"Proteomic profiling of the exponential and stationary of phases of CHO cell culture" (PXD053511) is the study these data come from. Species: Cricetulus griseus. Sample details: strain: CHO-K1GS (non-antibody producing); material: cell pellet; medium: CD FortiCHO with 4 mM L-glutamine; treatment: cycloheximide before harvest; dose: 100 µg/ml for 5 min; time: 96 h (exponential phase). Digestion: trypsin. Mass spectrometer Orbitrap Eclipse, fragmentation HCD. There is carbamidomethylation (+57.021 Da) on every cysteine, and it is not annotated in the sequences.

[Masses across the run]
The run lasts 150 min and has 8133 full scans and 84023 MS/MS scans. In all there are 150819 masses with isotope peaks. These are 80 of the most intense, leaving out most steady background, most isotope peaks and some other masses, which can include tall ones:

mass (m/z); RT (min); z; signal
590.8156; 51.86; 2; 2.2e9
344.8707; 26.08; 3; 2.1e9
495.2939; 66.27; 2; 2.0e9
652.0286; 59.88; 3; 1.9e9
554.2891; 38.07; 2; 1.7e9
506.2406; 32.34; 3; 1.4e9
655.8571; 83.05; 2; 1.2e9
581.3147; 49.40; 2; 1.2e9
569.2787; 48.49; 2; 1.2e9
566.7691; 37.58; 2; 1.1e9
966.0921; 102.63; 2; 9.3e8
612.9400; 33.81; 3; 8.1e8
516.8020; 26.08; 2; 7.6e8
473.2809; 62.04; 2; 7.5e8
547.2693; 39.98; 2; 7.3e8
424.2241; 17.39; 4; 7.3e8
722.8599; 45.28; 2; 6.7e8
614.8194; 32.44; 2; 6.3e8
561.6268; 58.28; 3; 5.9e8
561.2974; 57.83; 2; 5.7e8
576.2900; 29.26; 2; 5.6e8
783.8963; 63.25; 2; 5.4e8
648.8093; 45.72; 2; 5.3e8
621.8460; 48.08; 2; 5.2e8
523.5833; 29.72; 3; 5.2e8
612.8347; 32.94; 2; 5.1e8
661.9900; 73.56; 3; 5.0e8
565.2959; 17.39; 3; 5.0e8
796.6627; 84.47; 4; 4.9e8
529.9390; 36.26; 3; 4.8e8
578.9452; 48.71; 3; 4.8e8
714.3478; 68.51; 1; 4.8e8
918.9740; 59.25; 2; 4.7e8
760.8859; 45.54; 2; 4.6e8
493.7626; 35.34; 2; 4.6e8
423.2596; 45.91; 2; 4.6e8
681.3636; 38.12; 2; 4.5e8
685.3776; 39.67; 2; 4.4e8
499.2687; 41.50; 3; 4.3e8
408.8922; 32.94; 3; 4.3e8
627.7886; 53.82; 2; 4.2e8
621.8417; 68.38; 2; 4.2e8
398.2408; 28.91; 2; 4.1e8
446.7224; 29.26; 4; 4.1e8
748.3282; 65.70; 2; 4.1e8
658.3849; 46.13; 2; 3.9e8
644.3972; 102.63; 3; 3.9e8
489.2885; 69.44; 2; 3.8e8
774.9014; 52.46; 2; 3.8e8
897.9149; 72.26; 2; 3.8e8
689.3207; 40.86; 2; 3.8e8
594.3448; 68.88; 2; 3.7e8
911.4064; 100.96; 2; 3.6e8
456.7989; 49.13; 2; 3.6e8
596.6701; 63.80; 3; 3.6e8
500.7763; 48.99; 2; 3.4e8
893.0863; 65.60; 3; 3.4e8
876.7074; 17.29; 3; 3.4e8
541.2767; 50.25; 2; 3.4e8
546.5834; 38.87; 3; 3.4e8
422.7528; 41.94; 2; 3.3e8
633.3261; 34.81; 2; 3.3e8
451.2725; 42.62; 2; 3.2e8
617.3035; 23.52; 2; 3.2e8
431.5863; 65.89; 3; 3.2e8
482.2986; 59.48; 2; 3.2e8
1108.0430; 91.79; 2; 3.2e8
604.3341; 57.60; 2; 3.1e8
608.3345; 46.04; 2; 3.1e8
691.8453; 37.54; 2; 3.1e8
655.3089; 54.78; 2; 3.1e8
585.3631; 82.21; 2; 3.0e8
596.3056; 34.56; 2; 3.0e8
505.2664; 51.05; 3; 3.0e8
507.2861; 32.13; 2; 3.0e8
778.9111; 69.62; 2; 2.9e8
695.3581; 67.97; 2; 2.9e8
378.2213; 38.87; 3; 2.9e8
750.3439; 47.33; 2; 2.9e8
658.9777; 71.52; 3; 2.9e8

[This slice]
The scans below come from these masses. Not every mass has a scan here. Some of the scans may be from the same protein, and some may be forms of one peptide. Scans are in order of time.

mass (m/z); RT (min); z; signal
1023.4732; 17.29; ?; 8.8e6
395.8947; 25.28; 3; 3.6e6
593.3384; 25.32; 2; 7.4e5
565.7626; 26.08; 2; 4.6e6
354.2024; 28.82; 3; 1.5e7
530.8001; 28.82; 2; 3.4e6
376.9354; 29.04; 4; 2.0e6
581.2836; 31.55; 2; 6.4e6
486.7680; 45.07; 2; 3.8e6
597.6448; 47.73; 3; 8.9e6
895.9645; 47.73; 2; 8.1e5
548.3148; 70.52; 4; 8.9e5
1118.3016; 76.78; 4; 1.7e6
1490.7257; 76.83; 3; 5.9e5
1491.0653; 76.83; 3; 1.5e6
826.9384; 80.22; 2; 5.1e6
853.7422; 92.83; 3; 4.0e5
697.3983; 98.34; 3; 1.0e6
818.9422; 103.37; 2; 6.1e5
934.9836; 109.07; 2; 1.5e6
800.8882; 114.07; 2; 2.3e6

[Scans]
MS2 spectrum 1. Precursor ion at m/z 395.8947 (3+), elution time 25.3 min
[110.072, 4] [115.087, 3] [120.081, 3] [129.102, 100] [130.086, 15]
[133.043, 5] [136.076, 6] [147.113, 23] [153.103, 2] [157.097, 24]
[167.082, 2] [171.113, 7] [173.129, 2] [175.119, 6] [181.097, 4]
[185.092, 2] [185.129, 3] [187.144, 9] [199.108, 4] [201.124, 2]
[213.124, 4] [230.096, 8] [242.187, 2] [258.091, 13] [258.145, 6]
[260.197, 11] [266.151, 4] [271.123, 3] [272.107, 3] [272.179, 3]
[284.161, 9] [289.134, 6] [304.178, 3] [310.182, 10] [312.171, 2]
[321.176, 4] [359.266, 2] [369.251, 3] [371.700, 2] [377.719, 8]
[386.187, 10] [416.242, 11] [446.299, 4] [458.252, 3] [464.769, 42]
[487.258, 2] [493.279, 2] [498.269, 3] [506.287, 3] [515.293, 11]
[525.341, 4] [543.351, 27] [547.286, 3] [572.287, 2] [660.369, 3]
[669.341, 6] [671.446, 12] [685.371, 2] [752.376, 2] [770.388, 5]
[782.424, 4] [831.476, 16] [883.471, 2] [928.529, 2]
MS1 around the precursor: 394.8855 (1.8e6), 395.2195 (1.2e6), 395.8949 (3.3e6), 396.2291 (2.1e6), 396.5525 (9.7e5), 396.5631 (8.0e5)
Rank 1: GVTPCKPSVIK (confidence 99%)
Annotation:
129.102,a2
130.086,y1-NH3
133.043,immonium C(cam)
147.113,y1
157.097,b2
167.082,PS-H2O internal
171.113,TP-CO internal
173.129,VT-CO internal
181.097,TP-H2O internal
185.092,PS internal
199.108,TP internal
201.124,VT internal
230.096,PC-CO internal
242.187,y2-H2O
258.091,PC internal
258.145,b3
260.197,y2
266.151,PSV-H2O internal
272.179,y5 2+
284.161,PSV internal
289.134,CK internal
310.182,y8 3+
359.266,y3
386.187,PCK internal
416.242,y7 2+
446.299,y4
464.769,y8 2+
506.287,y9-H2O 2+
515.293,y9 2+
525.341,y5-H2O
543.351,y5
669.341,PCKPSV internal
671.446,y6
831.476,y7
928.529,y8

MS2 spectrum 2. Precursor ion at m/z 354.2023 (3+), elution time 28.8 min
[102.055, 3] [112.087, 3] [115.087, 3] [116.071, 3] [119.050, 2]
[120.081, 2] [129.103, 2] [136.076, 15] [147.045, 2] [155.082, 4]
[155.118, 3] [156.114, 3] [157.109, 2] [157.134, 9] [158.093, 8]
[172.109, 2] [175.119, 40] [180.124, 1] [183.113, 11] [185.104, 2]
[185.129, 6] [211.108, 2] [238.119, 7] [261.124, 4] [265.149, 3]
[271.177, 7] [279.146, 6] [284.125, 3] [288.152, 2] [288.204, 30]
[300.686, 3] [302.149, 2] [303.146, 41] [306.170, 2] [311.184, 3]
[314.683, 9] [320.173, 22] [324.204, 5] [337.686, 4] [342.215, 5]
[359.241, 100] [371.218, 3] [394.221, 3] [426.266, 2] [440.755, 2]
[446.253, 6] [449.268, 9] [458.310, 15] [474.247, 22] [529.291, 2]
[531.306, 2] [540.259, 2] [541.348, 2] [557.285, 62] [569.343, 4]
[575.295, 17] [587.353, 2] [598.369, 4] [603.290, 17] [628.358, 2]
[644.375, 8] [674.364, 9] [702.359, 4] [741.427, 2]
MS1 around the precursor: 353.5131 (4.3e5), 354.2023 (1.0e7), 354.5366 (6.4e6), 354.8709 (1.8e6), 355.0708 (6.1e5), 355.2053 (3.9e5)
Rank 1: YRPGT(fo)VALR (confidence 90%)
Annotation:
112.087,immonium R-NH3
136.076,immonium Y
155.082,PG internal
157.109,y1-H2O
157.134,AL-CO internal
158.093,y1-NH3
175.119,y1
180.124,y3 2+
185.129,AL internal
271.177,y2-NH3
284.125,PGT(fo) internal
288.204,y2
302.149,b5 2+
303.146,b2-NH3
311.184,RPG internal
320.173,b2
342.215,y3-NH3
359.241,y3
371.218,y7 2+
440.755,y8-NH3 2+
446.253,a4
449.268,y8 2+
458.310,y4
474.247,b4
569.343,y5-H2O
575.295,a5
587.353,y5
603.290,b5
644.375,y6
674.364,a6
702.359,b6
741.427,y7

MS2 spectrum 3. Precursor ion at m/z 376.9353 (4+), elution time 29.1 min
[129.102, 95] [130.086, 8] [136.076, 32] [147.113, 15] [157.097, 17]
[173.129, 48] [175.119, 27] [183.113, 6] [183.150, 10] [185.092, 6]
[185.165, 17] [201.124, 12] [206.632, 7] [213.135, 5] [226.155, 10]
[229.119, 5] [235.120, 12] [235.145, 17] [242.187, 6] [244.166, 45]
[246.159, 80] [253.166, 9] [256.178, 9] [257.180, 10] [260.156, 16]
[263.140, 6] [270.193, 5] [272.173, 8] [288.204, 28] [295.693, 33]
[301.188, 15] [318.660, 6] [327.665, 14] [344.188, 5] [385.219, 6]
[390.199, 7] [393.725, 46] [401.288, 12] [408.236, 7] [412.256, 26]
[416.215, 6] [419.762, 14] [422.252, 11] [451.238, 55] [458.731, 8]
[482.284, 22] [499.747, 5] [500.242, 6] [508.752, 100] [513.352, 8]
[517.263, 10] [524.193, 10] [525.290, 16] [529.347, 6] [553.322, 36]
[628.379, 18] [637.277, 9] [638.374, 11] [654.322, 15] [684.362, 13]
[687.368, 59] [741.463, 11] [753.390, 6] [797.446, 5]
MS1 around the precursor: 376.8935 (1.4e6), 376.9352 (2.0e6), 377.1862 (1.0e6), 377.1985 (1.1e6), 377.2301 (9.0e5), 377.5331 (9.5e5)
Rank 1: SPPHCELMAGHLR (confidence 90%)
Annotation:
157.097,a2
175.119,y1
185.092,b2
213.135,y3 2+
270.193,y2-H2O
288.204,y2
408.236,y3-NH3
482.284,y4
553.322,y5
684.362,y6
797.446,y7

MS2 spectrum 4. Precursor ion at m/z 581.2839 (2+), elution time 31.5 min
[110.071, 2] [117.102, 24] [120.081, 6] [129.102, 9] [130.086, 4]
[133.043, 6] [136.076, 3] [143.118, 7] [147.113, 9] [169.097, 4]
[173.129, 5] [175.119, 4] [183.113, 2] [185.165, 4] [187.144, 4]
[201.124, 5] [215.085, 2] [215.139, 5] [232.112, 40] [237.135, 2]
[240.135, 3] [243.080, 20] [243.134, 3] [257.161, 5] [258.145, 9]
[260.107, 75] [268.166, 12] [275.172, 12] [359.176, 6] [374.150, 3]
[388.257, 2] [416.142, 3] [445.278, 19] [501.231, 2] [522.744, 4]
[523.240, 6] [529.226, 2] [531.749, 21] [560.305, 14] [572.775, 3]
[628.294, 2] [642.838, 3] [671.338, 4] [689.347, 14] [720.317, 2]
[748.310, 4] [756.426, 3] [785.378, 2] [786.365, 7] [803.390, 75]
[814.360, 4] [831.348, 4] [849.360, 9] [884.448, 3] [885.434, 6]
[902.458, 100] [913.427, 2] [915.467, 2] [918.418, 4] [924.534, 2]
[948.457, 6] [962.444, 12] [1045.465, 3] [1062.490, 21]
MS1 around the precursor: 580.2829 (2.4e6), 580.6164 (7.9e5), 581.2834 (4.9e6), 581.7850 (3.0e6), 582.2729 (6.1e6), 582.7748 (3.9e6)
Rank 1: VCVNEDGIQK (confidence 99%)
Annotation:
129.102,y1-H2O
130.086,y1-NH3
133.043,immonium C(cam)
147.113,y1
232.112,a2
257.161,y2-H2O
258.145,y2-NH3
260.107,b2
275.172,y2
359.176,b3
374.150,CVN internal
388.257,y3
416.142,NEDG internal
445.278,y4
522.744,y9-H2O 2+
523.240,y9-NH3 2+
531.749,y9 2+
560.305,y5
572.775,precursor-NH3 2+
671.338,y6-H2O
689.347,y6
785.378,y7-H2O
786.365,y7-NH3
803.390,y7
884.448,y8-H2O
885.434,y8-NH3
902.458,y8
1045.465,y9-NH3
1062.490,y9

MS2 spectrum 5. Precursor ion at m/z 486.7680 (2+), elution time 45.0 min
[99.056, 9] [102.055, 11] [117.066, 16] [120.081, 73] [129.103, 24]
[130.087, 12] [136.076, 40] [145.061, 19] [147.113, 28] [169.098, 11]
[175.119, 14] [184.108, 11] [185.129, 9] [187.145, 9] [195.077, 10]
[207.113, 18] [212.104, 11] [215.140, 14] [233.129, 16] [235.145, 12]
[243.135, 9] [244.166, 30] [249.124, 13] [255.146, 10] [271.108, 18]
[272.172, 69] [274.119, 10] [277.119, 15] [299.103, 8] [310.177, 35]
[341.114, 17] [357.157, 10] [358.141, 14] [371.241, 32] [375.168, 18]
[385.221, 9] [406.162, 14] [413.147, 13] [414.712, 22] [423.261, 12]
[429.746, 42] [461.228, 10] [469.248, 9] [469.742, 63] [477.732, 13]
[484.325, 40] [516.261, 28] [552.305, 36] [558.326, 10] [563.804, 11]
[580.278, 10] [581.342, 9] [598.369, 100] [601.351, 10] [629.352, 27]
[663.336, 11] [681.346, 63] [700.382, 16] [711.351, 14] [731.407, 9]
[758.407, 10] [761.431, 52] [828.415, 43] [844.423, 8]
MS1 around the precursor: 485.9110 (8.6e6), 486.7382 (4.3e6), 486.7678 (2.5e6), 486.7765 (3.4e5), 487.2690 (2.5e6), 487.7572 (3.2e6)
Rank 1: NPYNLVPR (confidence 99%)
Annotation:
136.076,immonium Y
175.119,y1
184.108,a2
195.077,b2-NH3
212.104,b2
255.146,y2-NH3
272.172,y2
357.157,b3-H2O
358.141,b3-NH3
371.241,y3
375.168,b3
429.746,y7 2+
484.325,y4
581.342,y5-NH3
598.369,y5
761.431,y6
Probably mixed in: GSFEEIYK [z=2] - b2 145.061, y1 147.113, y2 310.177, y3 423.261, y4 552.305, y5 681.346, y6 828.415

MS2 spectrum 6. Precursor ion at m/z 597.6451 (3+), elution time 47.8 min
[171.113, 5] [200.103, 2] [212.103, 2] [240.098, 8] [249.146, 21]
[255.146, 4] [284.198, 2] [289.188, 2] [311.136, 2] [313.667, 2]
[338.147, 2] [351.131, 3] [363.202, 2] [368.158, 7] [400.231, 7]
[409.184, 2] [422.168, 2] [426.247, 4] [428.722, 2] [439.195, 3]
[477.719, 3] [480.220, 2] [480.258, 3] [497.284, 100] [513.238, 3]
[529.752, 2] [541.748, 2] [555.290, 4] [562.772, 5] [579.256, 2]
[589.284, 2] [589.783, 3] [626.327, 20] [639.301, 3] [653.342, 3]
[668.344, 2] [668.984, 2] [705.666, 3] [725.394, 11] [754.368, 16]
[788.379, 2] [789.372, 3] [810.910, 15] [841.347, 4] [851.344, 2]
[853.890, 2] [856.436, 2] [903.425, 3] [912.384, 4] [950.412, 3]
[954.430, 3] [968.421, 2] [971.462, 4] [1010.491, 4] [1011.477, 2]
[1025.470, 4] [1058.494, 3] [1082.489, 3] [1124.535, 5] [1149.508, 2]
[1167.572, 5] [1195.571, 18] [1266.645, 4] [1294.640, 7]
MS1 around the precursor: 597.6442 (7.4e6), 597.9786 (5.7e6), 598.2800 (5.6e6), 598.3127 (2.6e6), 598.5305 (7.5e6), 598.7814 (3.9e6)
Rank 1: GLLGDRPEGDNAVPGAPR (confidence 90%)
Annotation:
171.113,b2
249.146,y5 2+
255.146,y2-NH3
284.198,b3
400.231,y4
480.258,y5-NH3
497.284,y5
562.772,b11 2+
589.284,b12-H2O 2+
589.783,b12-NH3 2+
668.344,y13 2+
754.368,y15 2+
810.910,y16 2+
1010.491,b10
1124.535,b11
1167.572,a12
1195.571,b12
1266.645,a13
1294.640,b13

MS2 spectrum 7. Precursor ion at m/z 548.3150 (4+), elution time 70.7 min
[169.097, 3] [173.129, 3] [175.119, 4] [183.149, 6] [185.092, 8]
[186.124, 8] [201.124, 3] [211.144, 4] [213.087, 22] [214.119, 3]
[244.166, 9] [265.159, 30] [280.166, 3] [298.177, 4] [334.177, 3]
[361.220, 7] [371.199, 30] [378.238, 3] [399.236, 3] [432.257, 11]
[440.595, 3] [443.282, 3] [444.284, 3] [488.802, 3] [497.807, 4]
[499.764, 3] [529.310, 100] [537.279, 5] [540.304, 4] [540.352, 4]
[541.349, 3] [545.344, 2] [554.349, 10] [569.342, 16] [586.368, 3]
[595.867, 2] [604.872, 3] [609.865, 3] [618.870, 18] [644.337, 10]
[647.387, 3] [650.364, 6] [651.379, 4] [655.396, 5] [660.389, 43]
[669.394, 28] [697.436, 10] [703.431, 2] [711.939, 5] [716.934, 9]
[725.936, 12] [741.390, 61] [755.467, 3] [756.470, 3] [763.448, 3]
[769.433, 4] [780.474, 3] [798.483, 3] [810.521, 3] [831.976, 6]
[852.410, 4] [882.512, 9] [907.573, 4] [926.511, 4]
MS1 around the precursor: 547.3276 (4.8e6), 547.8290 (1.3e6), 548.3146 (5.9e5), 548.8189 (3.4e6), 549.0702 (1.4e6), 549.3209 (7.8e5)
Rank 1: none found
A peptide near this m/z would explain some peaks: RLEGLKPLSLETLPDPAVSR [z=4] - y1 175.119, y3 361.220, b3 399.236, y4 432.257, y5 529.310, b5 569.342, y6 644.337, b6 697.436, y7 741.390, b8 907.573

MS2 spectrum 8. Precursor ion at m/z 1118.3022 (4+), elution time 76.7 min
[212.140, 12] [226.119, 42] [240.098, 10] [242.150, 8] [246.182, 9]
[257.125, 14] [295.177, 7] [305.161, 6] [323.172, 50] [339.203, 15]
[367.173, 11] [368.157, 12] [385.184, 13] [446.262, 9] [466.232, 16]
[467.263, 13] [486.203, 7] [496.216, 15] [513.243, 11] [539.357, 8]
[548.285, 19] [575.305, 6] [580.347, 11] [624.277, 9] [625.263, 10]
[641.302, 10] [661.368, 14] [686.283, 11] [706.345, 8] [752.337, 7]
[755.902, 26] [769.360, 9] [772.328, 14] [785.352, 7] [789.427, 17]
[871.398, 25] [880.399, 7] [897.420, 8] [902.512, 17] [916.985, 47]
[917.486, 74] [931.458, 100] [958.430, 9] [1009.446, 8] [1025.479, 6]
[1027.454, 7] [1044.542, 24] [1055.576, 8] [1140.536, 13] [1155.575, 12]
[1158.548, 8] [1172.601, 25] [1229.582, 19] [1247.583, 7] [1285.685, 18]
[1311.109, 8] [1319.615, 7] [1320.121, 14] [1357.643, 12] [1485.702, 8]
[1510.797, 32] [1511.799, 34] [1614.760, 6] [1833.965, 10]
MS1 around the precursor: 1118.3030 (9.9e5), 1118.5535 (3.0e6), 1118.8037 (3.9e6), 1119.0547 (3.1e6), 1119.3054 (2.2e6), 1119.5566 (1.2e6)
Rank 1: TQHEEFVSSLAQQQQQQQQQQQPPQPQIQLPQMEAEVK (confidence 99%)
Annotation:
226.119,QP internal
240.098,b4-NH3 2+
242.150,QI internal
246.182,y2
257.125,QQ internal
323.172,QPP internal
339.203,PQI internal
367.173,b3
385.184,QQQ internal
446.262,y4
466.232,y8 2+
467.263,QPQI internal
486.203,PQME internal
496.216,b4
513.243,QQQQ internal
548.285,PPQPQ internal
575.305,y5
580.347,PQIQL internal
625.263,b5
661.368,PPQPQI internal
686.283,PQMEAE internal
706.345,y6
755.902,y13 2+
772.328,b6
871.398,b7
916.985,y16 2+
917.486,y16 2+ iso1
931.458,y8
958.430,b8
1027.454,b9-H2O
1044.542,y9
1140.536,b10-H2O
1155.575,y10-NH3
1158.548,b10
1172.601,y10
1229.582,b11
1285.685,y11
1311.109,b22-NH3 2+
1319.615,b22 2+
1320.121,b22 2+ iso1
1357.643,b12
1485.702,b13
1510.797,y13
1511.799,y13 iso1

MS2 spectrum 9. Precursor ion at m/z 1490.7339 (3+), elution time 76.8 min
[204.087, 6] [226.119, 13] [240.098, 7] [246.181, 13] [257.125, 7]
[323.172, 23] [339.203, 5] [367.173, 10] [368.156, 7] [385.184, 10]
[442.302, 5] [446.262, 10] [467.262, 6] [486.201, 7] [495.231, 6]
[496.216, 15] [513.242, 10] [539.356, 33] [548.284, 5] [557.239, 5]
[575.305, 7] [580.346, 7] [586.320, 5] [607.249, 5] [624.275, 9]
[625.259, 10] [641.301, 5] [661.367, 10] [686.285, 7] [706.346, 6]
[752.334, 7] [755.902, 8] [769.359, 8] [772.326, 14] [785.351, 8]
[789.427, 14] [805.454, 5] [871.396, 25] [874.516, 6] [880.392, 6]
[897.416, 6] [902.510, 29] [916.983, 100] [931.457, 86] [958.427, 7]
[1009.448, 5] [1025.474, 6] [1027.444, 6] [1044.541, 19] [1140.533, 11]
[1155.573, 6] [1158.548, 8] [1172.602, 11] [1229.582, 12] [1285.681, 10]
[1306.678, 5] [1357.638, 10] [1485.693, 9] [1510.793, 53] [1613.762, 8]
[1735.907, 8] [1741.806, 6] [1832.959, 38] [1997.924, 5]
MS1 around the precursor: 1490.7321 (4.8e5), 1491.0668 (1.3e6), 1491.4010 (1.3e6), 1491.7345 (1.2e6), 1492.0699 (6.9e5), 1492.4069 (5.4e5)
The same neutral mass as scan 8, in a different charge state and at about the same time. Shared peaks include scan 8's y6, y8, y9, y10, y11, y13, y13 2+ and y16 2+.
Rank 1: TQHEEFVSSLAQQQQQQQQQQQPPQPQIQLPQMEAEVK (confidence 99%)
Annotation:
226.119,QP internal
240.098,b4-NH3 2+
246.181,y2
257.125,QQ internal
323.172,QPP internal
339.203,PQI internal
367.173,b3
385.184,QQQ internal
446.262,y4
467.262,QPQI internal
486.201,PQME internal
496.216,b4
513.242,QQQQ internal
548.284,PPQPQ internal
557.239,PQMEA internal
575.305,y5
580.346,PQIQL internal
607.249,b5-H2O
625.259,b5
661.367,PPQPQI internal
686.285,PQMEAE internal
706.346,y6
755.902,y13 2+
772.326,b6
871.396,b7
916.983,y16 2+
931.457,y8
958.427,b8
1027.444,b9-H2O
1044.541,y9
1140.533,b10-H2O
1155.573,y10-NH3
1158.548,b10
1172.602,y10
1229.582,b11
1285.681,y11
1357.638,b12
1485.693,b13
1510.793,y13
1613.762,b14
1735.907,y15
1741.806,b15
1832.959,y16
1997.924,b17

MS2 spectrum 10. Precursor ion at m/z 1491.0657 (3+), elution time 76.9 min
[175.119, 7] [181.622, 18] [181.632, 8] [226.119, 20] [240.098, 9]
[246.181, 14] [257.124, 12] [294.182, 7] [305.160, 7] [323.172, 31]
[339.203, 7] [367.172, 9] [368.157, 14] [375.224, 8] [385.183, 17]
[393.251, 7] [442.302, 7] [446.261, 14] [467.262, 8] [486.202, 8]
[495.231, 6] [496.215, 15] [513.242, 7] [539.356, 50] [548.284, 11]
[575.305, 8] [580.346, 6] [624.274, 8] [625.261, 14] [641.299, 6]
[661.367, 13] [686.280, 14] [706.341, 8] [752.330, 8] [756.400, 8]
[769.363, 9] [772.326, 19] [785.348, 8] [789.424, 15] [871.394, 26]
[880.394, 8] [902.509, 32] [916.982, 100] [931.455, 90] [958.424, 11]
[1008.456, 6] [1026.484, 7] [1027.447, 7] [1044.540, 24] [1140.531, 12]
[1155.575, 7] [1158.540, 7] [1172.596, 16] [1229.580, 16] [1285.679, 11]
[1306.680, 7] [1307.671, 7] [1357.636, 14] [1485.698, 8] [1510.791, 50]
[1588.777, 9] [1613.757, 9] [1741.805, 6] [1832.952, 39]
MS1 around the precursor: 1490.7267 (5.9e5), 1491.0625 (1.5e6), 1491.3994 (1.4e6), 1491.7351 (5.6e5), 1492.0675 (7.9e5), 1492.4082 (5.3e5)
Rank 1: TQHEEFVSSLAQQQQQQQQQQQPPQPQIQLPQMEAEVK as its M+1 isotope (confidence 70%)
Annotation:
226.119,QP internal
240.098,b4-NH3 2+
246.181,y2
257.124,QQ internal
323.172,QPP internal
339.203,PQI internal
367.172,b3
375.224,y3
385.183,QQQ internal
446.261,y4
467.262,QPQI internal
486.202,PQME internal
496.215,b4
513.242,QQQQ internal
548.284,PPQPQ internal
575.305,y5
580.346,PQIQL internal
625.261,b5
661.367,PPQPQI internal
686.280,PQMEAE internal
706.341,y6
772.326,b6
871.394,b7
916.982,y16 2+
931.455,y8
958.424,b8
1027.447,b9-H2O
1044.540,y9
1140.531,b10-H2O
1155.575,y10-NH3
1158.540,b10
1172.596,y10
1229.580,b11
1285.679,y11
1357.636,b12
1485.698,b13
1510.791,y13
1613.757,b14
1741.805,b15
1832.952,y16

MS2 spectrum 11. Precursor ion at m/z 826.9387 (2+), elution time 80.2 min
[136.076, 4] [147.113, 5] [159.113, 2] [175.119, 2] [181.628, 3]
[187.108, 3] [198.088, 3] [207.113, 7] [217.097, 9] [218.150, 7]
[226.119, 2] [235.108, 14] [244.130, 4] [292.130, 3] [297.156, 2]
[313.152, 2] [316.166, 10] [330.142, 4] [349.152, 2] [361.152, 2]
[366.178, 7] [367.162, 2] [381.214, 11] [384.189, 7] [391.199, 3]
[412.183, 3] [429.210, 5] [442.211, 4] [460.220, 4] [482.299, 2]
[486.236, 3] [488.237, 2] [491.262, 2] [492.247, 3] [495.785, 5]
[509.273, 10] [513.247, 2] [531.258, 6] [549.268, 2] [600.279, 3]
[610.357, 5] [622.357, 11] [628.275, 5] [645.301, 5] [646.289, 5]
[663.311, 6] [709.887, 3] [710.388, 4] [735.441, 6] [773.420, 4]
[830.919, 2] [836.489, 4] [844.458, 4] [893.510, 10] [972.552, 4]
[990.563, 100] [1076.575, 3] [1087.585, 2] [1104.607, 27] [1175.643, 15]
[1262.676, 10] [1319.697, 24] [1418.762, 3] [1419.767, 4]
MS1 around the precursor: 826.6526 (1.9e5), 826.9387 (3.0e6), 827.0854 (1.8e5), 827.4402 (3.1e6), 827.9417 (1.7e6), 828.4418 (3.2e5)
Rank 1: FSVGSANPGTLLQYAK (confidence 99%)
Annotation:
136.076,immonium Y
147.113,y1
159.113,SV-CO internal
187.108,SV internal
207.113,a2
217.097,b2-H2O
218.150,y2
226.119,SVG-H2O internal
235.108,b2
244.130,SVG internal
292.130,QY internal
316.166,b3-H2O
330.142,GSAN internal
381.214,y3
391.199,b4
460.220,b5-H2O
482.299,PGTLL internal
491.262,y4-H2O
492.247,y4-NH3
495.785,y9 2+
509.273,y4
531.258,b6-H2O
549.268,b6
610.357,PGTLLQ internal
622.357,y5
645.301,b7-H2O
646.289,b7-NH3
663.311,b7
709.887,y14 2+
710.388,y14 2+ iso1
735.441,y6
836.489,y7
893.510,y8
972.552,y9-H2O
990.563,y9
1087.585,y10-NH3
1104.607,y10
1175.643,y11
1262.676,y12
1319.697,y13
1418.762,y14
1419.767,y14 iso1

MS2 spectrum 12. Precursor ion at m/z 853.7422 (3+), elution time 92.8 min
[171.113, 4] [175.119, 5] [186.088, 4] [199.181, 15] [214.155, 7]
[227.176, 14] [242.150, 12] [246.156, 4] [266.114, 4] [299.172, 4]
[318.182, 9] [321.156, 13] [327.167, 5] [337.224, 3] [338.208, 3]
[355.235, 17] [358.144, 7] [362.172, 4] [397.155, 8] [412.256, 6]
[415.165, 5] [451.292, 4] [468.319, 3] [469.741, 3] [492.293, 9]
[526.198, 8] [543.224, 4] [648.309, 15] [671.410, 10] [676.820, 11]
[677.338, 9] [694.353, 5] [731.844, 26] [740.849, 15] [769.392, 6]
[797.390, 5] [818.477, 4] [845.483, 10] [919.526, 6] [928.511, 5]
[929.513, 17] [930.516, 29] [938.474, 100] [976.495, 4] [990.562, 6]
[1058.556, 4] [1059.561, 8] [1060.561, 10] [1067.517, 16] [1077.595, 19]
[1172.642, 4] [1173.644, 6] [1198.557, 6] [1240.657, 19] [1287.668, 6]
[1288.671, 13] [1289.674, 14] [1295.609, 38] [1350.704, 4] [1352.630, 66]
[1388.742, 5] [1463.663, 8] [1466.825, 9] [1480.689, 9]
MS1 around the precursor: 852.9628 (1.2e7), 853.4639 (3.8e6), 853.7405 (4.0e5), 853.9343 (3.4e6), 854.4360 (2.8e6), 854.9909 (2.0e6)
Rank 1: FTSQLLDQGASQCFDALSSDLQK (confidence 60%)
Annotation:
677.338,y6
740.849,y13-H2O 2+
976.495,y9
1480.689,y13-H2O
Probably mixed in: ILQGPMEPFSDFVAR [z=2] - y1 175.119, b2 227.176, y2 246.156, b3 355.235, b4 412.256, y4 492.293, y6 694.353, b7 769.392, y8 938.474, y9 1067.517, y10 1198.557, y11 1295.609, y12 1352.630

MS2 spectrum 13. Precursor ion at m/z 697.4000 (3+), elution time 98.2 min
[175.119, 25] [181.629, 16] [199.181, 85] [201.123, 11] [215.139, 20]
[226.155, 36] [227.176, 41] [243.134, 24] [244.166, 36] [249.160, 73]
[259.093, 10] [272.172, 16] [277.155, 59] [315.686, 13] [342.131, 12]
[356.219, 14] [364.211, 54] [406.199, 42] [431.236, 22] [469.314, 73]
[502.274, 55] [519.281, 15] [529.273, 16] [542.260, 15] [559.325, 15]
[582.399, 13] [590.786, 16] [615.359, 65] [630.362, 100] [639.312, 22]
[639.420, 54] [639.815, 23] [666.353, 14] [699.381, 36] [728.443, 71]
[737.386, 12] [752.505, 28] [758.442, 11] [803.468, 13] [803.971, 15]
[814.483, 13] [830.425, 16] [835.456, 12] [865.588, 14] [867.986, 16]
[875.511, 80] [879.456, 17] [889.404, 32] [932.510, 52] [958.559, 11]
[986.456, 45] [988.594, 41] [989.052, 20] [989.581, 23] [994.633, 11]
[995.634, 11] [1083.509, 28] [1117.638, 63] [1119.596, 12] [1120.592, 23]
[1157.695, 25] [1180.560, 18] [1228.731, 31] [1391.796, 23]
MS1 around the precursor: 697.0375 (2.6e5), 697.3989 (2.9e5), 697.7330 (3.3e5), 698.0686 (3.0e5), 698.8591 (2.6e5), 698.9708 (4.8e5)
Rank 1: ILEETLYAYELLGIPKPK (confidence 99%)
Annotation:
199.181,a2
226.155,y2-H2O
227.176,b2
244.166,y2
356.219,b3
406.199,YEL internal
469.314,y4
519.281,YELL internal
582.399,y5
639.420,y6
752.505,y7
803.468,y14 2+
803.971,y14 2+ iso1
865.588,y8
867.986,y15 2+
932.510,y16 2+
989.052,y17 2+
994.633,y9
995.634,y9 iso1
1157.695,y10
1228.731,y11
1391.796,y12

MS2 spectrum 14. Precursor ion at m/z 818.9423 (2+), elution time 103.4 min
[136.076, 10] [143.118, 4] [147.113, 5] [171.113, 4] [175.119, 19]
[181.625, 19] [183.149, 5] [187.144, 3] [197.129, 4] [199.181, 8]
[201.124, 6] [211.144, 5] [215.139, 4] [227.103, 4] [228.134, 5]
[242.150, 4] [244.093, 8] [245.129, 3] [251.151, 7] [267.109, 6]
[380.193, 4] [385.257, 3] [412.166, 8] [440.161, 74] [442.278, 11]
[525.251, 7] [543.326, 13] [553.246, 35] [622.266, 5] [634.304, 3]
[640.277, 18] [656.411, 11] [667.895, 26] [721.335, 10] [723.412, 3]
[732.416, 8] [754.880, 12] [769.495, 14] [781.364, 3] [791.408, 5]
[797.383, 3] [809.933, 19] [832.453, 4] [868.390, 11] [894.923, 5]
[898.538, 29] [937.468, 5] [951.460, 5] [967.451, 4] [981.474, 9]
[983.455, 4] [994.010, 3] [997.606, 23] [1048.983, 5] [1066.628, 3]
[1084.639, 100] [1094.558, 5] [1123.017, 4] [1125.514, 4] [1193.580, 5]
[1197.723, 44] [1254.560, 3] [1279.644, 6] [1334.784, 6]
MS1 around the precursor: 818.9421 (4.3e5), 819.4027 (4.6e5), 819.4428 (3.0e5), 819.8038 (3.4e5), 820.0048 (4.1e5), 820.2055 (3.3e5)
Rank 1: (ac)-MEHLSVELLTGPLR (confidence 99%)
Annotation:
175.119,y1
183.149,PL-CO internal
187.144,LT-CO internal
197.129,LT-H2O internal
201.124,LS internal
211.144,PL internal
215.139,LT internal
251.151,HL internal
267.109,EH internal
380.193,EHL internal
385.257,y3
412.166,a3
440.161,b3
442.278,y4
525.251,a4
543.326,y5
553.246,b4
622.266,b5-H2O
640.277,b5
656.411,y6
667.895,y12 2+
721.335,b6-H2O
723.412,y13-H2O 2+
732.416,y13 2+
769.495,y7
809.933,precursor-H2O 2+
868.390,b7
898.538,y8
981.474,b8
997.606,y9
1066.628,y10-H2O
1084.639,y10
1094.558,b9
1197.723,y11
1334.784,y12

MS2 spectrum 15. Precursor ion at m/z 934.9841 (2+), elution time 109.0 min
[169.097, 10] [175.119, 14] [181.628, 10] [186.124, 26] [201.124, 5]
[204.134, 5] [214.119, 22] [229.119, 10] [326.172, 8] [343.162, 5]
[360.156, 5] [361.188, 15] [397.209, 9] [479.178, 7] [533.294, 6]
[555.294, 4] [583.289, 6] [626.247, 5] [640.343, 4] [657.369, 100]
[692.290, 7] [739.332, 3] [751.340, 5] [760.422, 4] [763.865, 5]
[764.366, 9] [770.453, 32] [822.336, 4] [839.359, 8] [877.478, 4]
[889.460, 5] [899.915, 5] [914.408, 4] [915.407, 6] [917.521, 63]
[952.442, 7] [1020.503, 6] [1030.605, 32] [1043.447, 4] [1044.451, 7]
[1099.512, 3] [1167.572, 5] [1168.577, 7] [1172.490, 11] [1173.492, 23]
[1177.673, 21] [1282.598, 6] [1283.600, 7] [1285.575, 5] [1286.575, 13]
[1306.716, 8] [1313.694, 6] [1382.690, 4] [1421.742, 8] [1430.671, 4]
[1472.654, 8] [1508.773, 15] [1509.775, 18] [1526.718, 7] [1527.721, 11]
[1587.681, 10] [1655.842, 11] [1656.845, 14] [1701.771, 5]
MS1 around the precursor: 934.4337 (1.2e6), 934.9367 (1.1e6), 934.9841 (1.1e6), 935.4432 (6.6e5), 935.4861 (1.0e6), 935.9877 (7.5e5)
Rank 1: NVFSDEFIFLPGNTLR (confidence 99%)
Annotation:
175.119,y1
186.124,a2
214.119,b2
361.188,b3
479.178,FSDE internal
640.343,y6-NH3
657.369,y6
692.290,b6
770.453,y7
822.336,b7-NH3
839.359,b7
917.521,y8
952.442,b8
1030.605,y9
1099.512,b9
1177.673,y10
1306.716,y11
1421.742,y12
1508.773,y13
1509.775,y13 iso1
1655.842,y14
1656.845,y14 iso1
Probably mixed in: APLDWIEEYTTGMADR [z=2] - b2 169.097, b4 397.209, b5 583.289, y7 751.340, y8 914.408, y9 1043.447, y10 1172.490, y11 1285.575

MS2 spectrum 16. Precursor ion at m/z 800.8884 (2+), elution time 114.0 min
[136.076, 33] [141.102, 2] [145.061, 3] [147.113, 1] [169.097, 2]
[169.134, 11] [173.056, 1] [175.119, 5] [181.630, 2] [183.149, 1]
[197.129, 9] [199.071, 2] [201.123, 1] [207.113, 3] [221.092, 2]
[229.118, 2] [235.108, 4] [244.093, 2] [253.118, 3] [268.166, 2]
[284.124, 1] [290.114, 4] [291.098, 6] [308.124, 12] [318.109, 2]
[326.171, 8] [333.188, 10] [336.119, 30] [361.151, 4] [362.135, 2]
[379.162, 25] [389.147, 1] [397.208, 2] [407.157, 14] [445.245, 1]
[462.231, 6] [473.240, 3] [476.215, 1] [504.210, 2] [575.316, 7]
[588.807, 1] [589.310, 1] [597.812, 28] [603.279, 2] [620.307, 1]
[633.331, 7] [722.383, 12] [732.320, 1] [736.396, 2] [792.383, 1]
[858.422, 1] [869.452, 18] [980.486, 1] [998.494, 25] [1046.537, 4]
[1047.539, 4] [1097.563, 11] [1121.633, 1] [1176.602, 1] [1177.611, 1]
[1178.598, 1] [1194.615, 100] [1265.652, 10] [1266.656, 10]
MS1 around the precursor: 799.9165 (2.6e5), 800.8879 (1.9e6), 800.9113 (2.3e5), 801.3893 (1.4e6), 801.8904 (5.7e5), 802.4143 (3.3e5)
Rank 1: N(deam)GYAPVEFFLEGTR (confidence 98%)
Annotation:
136.076,immonium Y
141.102,AP-CO internal
145.061,a2
169.097,AP internal
169.134,PV-CO internal
173.056,b2
175.119,y1
197.129,PV internal
201.123,VE-CO internal
207.113,YA-CO internal
221.092,GY internal
229.118,VE internal
235.108,YA internal
268.166,APV internal
308.124,a3
318.109,b3-H2O
326.171,PVE internal
333.188,y3
336.119,b3
379.162,a4
389.147,b4-H2O
397.208,APVE internal
407.157,b4
462.231,y4
473.240,PVEF internal
476.215,a5
504.210,b5
575.316,y5
588.807,y10-H2O 2+
589.310,y10-H2O 2+ iso1
597.812,y10 2+
603.279,b6
620.307,PVEFF internal
633.331,y11 2+
722.383,y6
732.320,b7
869.452,y7
980.486,y8-H2O
998.494,y8
1097.563,y9
1176.602,y10-H2O
1177.611,y10-H2O iso1
1194.615,y10
1265.652,y11
1266.656,y11 iso1

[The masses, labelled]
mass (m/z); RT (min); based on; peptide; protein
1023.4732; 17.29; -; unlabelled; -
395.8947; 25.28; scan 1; GVTPCKPSVIK; Gnpat
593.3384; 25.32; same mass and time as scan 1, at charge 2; GVTPCKPSVIK; Gnpat
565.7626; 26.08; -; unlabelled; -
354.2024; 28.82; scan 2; YRPGT(fo)VALR; Histone H3 (G3H2T7)
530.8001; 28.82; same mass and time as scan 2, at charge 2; YRPGT(fo)VALR; Histone H3 (G3H2T7)
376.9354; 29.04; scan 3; SPPHCELMAGHLR; Cherp
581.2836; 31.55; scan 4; VCVNEDGIQK; Gnpat
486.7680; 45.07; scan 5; NPYNLVPR; Gnpat
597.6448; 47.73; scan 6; GLLGDRPEGDNAVPGAPR; Mfsd1
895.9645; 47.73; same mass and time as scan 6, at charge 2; GLLGDRPEGDNAVPGAPR; Mfsd1
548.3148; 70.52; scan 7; unlabelled; -
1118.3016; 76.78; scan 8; TQHEEFVSSLAQQQQQQQQQQQPPQPQIQLPQMEAEVK; Cherp
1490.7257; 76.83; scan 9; TQHEEFVSSLAQQQQQQQQQQQPPQPQIQLPQMEAEVK; Cherp
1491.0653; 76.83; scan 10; TQHEEFVSSLAQQQQQQQQQQQPPQPQIQLPQMEAEVK as its M+1 isotope (uncertain); Cherp, if the peptide is right
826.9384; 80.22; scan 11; FSVGSANPGTLLQYAK; Gnpat
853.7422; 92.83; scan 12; FTSQLLDQGASQCFDALSSDLQK (uncertain); Gnpat, if the peptide is right
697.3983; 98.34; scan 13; ILEETLYAYELLGIPKPK; Gnpat
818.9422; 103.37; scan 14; (ac)-MEHLSVELLTGPLR; Mdn1
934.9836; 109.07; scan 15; NVFSDEFIFLPGNTLR; Gnpat
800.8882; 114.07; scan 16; N(deam)GYAPVEFFLEGTR; Gnpat

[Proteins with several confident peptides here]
- Scans 1, 4, 5, 11, 13, 15 and 16: 7 peptides of Dihydroxyacetone phosphate acyltransferase (Gnpat, A0A061IH46). These scans cover residues 11-26, 61-71, 136-145, 232-245, 286-303, 344-351 and 518-533 of its 679 residues. Scan 12 may belong here too.
- Scans 3, 8 and 9: 2 peptides of Calcium homeostasis endoplasmic reticulum protein isoform X3 (Cherp, A0A9J7H7E3). These scans cover residues 186-198 and 330-367 of its 980 residues. Scan 10 may belong here too.